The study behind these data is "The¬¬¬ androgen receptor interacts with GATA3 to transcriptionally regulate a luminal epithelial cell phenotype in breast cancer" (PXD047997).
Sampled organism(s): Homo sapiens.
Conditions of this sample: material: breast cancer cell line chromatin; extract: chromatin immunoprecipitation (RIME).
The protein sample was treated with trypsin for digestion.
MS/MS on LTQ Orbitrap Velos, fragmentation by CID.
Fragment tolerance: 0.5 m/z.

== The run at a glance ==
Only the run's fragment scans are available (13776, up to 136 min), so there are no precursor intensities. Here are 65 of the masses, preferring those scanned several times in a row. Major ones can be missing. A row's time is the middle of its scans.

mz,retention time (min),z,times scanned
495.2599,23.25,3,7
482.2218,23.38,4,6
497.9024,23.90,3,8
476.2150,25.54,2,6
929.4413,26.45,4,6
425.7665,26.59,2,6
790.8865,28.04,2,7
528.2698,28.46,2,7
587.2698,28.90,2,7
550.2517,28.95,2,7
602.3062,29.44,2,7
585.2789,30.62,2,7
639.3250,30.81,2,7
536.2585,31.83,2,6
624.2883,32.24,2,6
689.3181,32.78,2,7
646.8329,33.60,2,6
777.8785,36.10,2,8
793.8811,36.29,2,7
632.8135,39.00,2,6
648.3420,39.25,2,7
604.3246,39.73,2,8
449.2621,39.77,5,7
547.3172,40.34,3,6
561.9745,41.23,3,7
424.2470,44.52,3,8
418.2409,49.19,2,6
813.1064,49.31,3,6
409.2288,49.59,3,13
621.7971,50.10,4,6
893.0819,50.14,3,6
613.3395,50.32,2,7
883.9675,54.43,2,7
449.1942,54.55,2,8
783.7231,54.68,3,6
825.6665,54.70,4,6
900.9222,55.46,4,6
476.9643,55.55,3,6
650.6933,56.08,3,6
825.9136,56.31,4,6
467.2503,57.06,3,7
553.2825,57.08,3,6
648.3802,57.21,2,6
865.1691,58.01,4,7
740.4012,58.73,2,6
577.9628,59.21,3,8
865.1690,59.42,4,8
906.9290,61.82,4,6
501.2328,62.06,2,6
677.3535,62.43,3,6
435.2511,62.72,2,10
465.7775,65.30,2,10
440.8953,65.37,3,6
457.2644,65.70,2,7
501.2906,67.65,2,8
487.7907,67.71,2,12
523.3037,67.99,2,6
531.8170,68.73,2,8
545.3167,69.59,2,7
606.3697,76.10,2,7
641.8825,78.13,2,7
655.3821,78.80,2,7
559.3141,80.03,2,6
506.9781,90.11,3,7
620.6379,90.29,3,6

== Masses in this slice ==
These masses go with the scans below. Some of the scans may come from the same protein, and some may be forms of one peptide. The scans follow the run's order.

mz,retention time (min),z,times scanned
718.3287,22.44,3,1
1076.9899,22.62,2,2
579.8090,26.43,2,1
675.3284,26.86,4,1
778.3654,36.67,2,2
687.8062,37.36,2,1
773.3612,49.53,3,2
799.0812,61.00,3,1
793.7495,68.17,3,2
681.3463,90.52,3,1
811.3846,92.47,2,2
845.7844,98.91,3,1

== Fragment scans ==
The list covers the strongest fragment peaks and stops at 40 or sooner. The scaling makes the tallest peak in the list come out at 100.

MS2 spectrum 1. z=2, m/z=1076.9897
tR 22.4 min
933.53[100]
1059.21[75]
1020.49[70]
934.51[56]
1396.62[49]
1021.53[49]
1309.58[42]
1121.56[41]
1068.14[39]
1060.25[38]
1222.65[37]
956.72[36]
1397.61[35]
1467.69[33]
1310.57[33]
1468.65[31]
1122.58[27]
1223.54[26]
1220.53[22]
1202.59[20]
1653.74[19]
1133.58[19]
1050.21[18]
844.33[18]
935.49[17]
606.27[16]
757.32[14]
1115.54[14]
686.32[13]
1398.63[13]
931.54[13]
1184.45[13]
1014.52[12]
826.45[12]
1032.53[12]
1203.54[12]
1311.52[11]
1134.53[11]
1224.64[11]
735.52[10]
Peptide candidates:
- LQEEGEASSTTSPTEETTQK (prob. 99%)
From: Androgen receptor (AR, P10275)
Fragment ions:
mz,ion
606.27,y5
686.32,b6
735.52,y6
757.32,b7
826.45,b8-18
844.33,b8
931.54,b9
933.53,y8
934.51,y8 M+1
956.72,y18(2+)
1014.52,b10-18
1020.49,y9
1021.53,y9 M+1
1032.53,b10
1068.14,p-18(2+)
1115.54,b11-18
1121.56,y10
1122.58,y10 M+1
1133.58,b11
1134.53,b11 M+1
1202.59,b12-18
1220.53,b12
1222.65,y11
1223.54,y11 M+1
1309.58,y12
1310.57,y12 M+1
1396.62,y13
1397.61,y13 M+1
1467.69,y14
1468.65,y14 M+1
1653.74,y16

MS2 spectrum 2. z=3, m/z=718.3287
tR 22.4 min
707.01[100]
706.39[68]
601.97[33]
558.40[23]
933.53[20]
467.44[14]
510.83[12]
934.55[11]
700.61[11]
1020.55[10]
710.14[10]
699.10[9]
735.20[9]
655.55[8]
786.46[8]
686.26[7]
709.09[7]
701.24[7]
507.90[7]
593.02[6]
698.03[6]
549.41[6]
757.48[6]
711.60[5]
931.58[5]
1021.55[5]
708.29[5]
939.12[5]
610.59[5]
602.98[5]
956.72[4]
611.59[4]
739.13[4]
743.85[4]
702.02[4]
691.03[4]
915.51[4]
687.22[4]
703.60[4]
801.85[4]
Same neutral mass as scan 1, at another charge and at about the same time. Shared peaks include that scan's b6, b7, y8, y9 and y18(2+).
Peptide candidates:
- LQEEGEASSTTSPTEETTQK (prob. 90%)
From: Androgen receptor (AR, P10275)
Fragment ions:
mz,ion
467.44,y8(2+)
510.83,y9(2+)
558.40,b11-18(2+)
601.97,b12-18(2+)
655.55,y12(2+)
686.26,b6
687.22,b6 M+1
699.10,y13(2+)
710.14,b14(2+)
757.48,b7
915.51,y8-18
933.53,y8
934.55,y8 M+1
956.72,y18(2+)
1020.55,y9
1021.55,y9 M+1

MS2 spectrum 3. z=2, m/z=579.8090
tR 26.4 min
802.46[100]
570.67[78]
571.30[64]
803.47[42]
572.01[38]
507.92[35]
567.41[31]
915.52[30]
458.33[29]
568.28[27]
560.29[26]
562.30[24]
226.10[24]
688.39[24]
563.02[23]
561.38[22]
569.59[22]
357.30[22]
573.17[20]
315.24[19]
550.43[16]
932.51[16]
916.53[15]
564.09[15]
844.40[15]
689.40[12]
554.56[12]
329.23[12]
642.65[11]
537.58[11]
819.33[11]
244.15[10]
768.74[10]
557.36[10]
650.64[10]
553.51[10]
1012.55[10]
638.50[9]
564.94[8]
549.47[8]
Peptide candidates:
- GSVINQNDLAK (prob. 99%)
From: Zinc finger transcription factor Trps1 (TRPS1, Q9UHF7)
Fragment ions:
mz,ion
226.10,b3-18
244.15,b3
329.23,a4
357.30,b4
458.33,y8(2+)
507.92,y9(2+)
560.29,y5
570.67,p-18(2+)
688.39,y6
689.40,y6 M+1
802.46,y7
803.47,y7 M+1
915.52,y8
916.53,y8 M+1
1012.55,b10

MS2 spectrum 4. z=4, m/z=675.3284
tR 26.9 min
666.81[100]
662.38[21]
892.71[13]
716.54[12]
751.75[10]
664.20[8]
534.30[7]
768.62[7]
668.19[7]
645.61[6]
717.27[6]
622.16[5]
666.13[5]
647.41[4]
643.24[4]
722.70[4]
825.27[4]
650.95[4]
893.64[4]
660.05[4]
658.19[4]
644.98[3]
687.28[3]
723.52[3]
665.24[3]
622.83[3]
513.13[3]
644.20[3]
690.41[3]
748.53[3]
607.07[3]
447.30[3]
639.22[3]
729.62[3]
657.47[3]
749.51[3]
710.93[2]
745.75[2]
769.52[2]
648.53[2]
Peptide candidates:
- AREASGAPTSSKDNYLGGTSTISDNAK (prob. 90%)
From: Androgen receptor (AR, P10275)
Fragment ions:
mz,ion
447.30,y4
534.30,y5
643.24,b7
647.41,y6
648.53,y6 M+1
716.54,b22-18(3+)
748.53,y7
751.75,b23(3+) or y23-18(3+)

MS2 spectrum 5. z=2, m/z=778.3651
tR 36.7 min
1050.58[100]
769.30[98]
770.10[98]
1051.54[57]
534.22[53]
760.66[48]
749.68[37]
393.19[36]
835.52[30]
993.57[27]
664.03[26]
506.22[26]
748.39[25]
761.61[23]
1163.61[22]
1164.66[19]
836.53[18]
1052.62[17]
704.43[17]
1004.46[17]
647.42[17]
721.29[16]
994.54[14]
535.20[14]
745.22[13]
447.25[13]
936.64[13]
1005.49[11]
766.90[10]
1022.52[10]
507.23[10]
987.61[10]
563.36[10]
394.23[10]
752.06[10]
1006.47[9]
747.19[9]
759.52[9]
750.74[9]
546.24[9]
Relative to scan 4, the neutral mass is about 1142.57 Da lighter. Shared peaks include that scan's y4, y5, y6 and y7.
Peptide candidates:
- DNYLGGTSTISDNAK (prob. 99%)
From: Androgen receptor (AR, P10275)
Fragment ions:
mz,ion
393.19,b3
394.23,b3 M+1
447.25,y4
506.22,b4
507.23,b4 M+1
534.22,y5
546.24,b5-17
563.36,b5
647.42,y6
664.03,y13(2+)
704.43,b7-17
721.29,b7
748.39,y7
769.30,p-18(2+)
835.52,y8
836.53,y8 M+1
936.64,y9
993.57,y10
994.54,y10 M+1
1004.46,b10-18
1022.52,b10
1050.58,y11
1051.54,y11 M+1
1163.61,y12
1164.66,y12 M+1

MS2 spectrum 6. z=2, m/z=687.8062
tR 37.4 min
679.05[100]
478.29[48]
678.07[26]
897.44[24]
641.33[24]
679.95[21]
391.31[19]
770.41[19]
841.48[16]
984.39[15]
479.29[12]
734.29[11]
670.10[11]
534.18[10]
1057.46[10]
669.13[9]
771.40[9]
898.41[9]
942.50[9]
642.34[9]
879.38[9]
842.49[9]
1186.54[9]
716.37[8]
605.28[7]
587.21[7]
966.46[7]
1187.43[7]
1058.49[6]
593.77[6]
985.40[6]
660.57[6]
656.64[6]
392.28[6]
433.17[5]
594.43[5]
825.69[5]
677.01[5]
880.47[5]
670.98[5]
Peptide candidates:
- STEDTAEYSPFK (prob. 99%)
From: Androgen receptor (AR, P10275)
Fragment ions:
mz,ion
391.31,y3
392.28,y3 M+1
433.17,b4
478.29,y4
479.29,y4 M+1
534.18,b5
587.21,b6-18
593.77,y10(2+)
605.28,b6
641.33,y5
642.34,y5 M+1
679.05,p-18(2+)
716.37,b7-18
734.29,b7
770.41,y6
771.40,y6 M+1
841.48,y7
842.49,y7 M+1
879.38,b8-18
880.47,b8-18 M+1
897.44,b8
898.41,b8 M+1
942.50,y8
966.46,b9-18
984.39,b9
985.40,b9 M+1
1057.46,y9
1058.49,y9 M+1
1186.54,y10
1187.43,y10 M+1

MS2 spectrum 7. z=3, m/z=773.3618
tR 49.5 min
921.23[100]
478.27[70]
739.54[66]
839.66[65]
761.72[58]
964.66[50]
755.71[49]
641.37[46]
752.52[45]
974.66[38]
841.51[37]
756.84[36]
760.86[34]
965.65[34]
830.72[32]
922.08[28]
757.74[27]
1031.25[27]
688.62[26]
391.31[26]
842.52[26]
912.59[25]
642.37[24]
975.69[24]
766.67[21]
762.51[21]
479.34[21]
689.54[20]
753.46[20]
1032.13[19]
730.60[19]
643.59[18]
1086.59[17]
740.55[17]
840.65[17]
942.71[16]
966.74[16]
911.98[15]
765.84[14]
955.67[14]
Against scan 6, this peptide measures about 943.47 Da heavier. Recurring here: scan 6's y3, y4, y5 and y7.
Peptide candidates:
- GSLLDDSAGKSTEDTAEYSPFK (prob. 90%)
From: Androgen receptor (AR, P10275)
Fragment ions:
mz,ion
391.31,y3
478.27,y4
479.34,y4 M+1
641.37,y5
642.37,y5 M+1
730.60,b15-18(2+)
739.54,b15(2+)
839.66,b17(2+)
841.51,y7
842.52,y7 M+1
911.98,b18-18(2+)
921.23,b18(2+)
955.67,b19-18(2+)
964.66,b19(2+)
974.66,y18(2+)
1031.25,y19(2+)
1086.59,b21(2+)

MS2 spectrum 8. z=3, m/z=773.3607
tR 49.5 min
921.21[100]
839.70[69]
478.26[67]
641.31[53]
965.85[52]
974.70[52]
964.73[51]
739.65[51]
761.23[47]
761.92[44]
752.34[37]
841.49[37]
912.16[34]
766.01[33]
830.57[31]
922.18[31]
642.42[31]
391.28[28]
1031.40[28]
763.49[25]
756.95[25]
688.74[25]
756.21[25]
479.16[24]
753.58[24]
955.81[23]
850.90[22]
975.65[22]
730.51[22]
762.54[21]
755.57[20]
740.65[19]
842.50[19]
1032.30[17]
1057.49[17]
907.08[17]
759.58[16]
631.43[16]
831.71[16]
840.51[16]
Same precursor as scan 7 and at about the same time. The peaks in common include scan 7's b17(2+), b18(2+), b19(2+), y3, y4, y5, y7 and y18(2+).
Peptide candidates:
- GSLLDDSAGKSTEDTAEYSPFK (prob. 90%)
From: Androgen receptor (AR, P10275)
Fragment ions:
mz,ion
391.28,y3
478.26,y4
479.16,y4 M+1
631.43,b13(2+)
641.31,y5
688.74,b14(2+)
730.51,b15-18(2+)
739.65,b15(2+)
752.34,y13(2+) or y6-18
766.01,b16-18(2+)
830.57,b17-18(2+)
839.70,b17(2+)
841.49,y7
842.50,y7 M+1
921.21,b18(2+)
964.73,b19(2+)
974.70,y18(2+)
1031.40,b11 or y19(2+)
1057.49,y9

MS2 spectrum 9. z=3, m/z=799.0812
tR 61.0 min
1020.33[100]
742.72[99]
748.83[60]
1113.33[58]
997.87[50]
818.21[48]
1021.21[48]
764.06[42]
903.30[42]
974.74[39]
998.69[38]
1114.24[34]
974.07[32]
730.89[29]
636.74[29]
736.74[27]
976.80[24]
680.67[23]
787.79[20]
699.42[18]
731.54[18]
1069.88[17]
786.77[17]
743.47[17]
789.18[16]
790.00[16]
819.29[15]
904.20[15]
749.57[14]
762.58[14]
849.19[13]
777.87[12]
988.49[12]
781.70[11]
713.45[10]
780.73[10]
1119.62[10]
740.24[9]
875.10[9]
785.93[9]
Peptide candidates:
- AVSVSM[Oxidation]GLGVEALEHLSPGEQLR (prob. 90%)
From: Androgen receptor (AR, P10275)
Fragment ions:
mz,ion
680.67,b14(2+) or y19(3+)
699.42,y6
740.24,y13(2+) or b15-18(2+)
742.72,y21(3+)
743.47,b8-18
748.83,b15(2+)
818.21,y15(2+)
849.19,b17(2+)
903.30,y17(2+)
976.80,y18(2+)
1020.33,y19(2+)
1069.88,y20(2+)
1113.33,y21(2+)

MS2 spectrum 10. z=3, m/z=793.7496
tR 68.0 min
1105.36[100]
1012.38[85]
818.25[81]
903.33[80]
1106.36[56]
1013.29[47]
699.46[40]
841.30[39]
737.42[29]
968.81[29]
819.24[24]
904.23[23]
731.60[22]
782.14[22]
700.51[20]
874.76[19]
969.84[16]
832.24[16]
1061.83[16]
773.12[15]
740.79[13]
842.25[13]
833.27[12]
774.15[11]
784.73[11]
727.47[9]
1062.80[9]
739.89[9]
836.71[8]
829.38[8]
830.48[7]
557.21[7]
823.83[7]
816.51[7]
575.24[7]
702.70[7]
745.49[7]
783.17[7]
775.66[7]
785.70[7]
Compared with scan 9, this peptide measures about 15.99 Da lighter. The peaks in common include scan 9's y6, y15(2+) and y17(2+). Moved by the same mass, divided by the ion's charge: that scan's b15(2+) to 740.79, b17(2+) to 841.30, y18(2+) to 968.81, y19(2+) to 1012.38, y20(2+) to 1061.83.
Peptide candidates:
- AVSVSMGLGVEALEHLSPGEQLR (prob. 90%)
From: Androgen receptor (AR, P10275)
Fragment ions:
mz,ion
557.21,b6-18
575.24,b6
699.46,y6
700.51,y6 M+1
727.47,b8-18
737.42,y21(3+)
739.89,y13(2+)
740.79,b15(2+)
745.49,b8
818.25,y15(2+)
841.30,b17(2+)
874.76,y16(2+)
903.33,y17(2+)
968.81,y18(2+)
1012.38,y19(2+)
1061.83,y20(2+)
1105.36,y21(2+)

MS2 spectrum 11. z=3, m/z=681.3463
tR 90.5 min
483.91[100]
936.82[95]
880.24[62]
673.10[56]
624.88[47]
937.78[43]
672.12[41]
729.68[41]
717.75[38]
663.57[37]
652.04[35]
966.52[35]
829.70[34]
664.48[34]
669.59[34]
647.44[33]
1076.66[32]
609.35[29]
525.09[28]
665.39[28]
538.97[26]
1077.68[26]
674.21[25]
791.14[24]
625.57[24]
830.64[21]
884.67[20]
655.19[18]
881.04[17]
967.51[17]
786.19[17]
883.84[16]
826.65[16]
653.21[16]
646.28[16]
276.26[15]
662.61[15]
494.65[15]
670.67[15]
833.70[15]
Peptide candidates:
- AVITSLLDQIPEMFADTR with a sodium ion in place of a proton (+21.982 Da); the site is not settled (prob. 90%)
From: Protein transport protein Sec24C (SEC24C, P53992)
Fragment ions:
mz,ion
276.26,y2
483.91,y8(2+)
538.97,b10(2+)
609.35,y5
652.04,b12(2+)
673.10,y11(2+)
717.75,b13(2+)
729.68,y12(2+)
786.19,y13(2+)
791.14,b14(2+)
826.65,b15(2+)
829.70,y14(2+)
880.24,y15(2+)
883.84,b16(2+)
936.82,y16(2+)
966.52,y8
967.51,y8 M+1
1076.66,b10
1077.68,b10 M+1

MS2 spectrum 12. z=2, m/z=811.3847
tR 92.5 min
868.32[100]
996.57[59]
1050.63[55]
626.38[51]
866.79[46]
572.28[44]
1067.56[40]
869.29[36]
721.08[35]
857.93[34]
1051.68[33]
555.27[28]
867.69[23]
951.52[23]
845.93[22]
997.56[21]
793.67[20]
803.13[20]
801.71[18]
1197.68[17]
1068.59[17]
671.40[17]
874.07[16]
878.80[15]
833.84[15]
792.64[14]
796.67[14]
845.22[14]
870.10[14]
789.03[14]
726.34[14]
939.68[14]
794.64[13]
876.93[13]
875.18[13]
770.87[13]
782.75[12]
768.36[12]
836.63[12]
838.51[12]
Peptide candidates:
- MLYFAPDLVFNEY (prob. 99%)
From: Androgen receptor (AR, P10275)
Fragment ions:
mz,ion
555.27,b4 or y4-17
572.28,y4
626.38,b5
671.40,y5
838.51,b7
951.52,b8
996.57,y8
997.56,y8 M+1
1050.63,b9
1051.68,b9 M+1
1067.56,y9
1068.59,y9 M+1
1197.68,b10

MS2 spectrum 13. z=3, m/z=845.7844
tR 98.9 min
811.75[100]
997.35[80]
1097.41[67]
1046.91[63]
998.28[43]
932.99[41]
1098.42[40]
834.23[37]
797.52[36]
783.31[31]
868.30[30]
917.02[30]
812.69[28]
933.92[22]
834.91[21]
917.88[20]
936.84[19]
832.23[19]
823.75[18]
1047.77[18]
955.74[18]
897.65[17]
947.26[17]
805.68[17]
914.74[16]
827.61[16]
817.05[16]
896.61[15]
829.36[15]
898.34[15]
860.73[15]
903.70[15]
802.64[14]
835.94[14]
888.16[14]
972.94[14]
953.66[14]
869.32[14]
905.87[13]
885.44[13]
Peptide candidates: no peptide assigned

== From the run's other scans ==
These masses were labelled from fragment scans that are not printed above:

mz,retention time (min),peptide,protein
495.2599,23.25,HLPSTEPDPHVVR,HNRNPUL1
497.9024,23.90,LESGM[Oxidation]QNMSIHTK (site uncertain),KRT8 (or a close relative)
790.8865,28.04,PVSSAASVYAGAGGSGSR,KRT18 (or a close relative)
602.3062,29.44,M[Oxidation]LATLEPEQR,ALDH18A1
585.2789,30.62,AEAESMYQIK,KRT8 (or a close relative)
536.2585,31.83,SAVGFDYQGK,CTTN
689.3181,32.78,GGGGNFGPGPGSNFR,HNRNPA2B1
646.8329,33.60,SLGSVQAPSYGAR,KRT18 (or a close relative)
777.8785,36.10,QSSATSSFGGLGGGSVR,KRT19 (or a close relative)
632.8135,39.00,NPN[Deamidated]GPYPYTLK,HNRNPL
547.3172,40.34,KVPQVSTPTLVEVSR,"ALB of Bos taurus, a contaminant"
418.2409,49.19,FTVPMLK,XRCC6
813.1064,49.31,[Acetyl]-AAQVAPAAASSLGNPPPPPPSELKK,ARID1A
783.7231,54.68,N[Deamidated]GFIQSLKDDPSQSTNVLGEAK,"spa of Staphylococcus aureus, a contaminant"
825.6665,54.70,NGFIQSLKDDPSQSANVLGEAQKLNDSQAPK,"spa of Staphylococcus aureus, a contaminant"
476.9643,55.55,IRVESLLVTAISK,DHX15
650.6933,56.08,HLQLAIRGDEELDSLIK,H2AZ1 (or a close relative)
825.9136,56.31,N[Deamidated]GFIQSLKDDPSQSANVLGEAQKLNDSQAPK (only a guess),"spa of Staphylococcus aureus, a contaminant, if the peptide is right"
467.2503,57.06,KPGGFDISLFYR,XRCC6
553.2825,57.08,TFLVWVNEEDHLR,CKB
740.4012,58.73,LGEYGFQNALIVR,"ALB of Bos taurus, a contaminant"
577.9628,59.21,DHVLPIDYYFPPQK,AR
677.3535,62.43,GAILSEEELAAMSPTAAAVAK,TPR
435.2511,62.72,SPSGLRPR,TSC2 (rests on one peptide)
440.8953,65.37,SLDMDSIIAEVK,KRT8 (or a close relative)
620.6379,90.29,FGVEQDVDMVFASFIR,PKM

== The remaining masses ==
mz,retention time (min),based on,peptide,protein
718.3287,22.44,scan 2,LQEEGEASSTTSPTEETTQK,AR
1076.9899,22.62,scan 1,LQEEGEASSTTSPTEETTQK,AR
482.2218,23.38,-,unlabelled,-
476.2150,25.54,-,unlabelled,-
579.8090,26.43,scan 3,GSVINQNDLAK,TRPS1
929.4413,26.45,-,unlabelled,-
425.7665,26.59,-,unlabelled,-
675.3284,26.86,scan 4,AREASGAPTSSKDNYLGGTSTISDNAK,AR
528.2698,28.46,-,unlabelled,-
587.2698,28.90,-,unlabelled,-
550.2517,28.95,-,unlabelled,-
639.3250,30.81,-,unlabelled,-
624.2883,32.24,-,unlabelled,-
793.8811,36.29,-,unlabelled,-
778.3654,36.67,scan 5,DNYLGGTSTISDNAK,AR
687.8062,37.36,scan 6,STEDTAEYSPFK,AR
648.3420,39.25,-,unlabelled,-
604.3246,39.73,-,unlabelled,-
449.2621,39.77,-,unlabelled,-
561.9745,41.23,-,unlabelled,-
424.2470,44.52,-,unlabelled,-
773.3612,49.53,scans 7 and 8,GSLLDDSAGKSTEDTAEYSPFK,AR
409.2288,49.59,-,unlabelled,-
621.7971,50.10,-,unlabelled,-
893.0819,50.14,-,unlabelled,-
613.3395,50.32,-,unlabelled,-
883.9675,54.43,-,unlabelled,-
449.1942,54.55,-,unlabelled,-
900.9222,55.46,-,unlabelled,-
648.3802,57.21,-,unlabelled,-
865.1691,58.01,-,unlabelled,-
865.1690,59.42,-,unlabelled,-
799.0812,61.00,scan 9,AVSVSM[Oxidation]GLGVEALEHLSPGEQLR,AR
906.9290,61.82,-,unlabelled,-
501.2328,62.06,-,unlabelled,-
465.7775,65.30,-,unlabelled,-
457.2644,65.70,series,"probably a PEG-type polymer or detergent, in a series with steps of C2H4O",-
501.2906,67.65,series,"probably a PEG-type polymer or detergent, in a series with steps of C2H4O",-
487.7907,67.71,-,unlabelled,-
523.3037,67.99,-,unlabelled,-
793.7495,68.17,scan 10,AVSVSMGLGVEALEHLSPGEQLR,AR
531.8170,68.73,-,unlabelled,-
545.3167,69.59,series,"probably a PEG-type polymer or detergent, in a series with steps of C2H4O",-
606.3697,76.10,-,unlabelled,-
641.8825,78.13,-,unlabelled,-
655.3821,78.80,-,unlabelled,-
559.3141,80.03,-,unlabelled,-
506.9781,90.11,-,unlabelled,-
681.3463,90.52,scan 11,"AVITSLLDQIPEMFADTR plus a sodium ion in place of a proton (+21.982 Da), site not determined",SEC24C
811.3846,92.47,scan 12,MLYFAPDLVFNEY,AR
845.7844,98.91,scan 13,unlabelled,-

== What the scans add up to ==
- Scans 1, 2, 4, 5, 6, 7, 8, 9, 10 and 12: 7 peptides of Androgen receptor (AR, P10275). These scans cover residues 211-237, 242-264, 292-313, 640-659 and 762-774 of its 920 residues.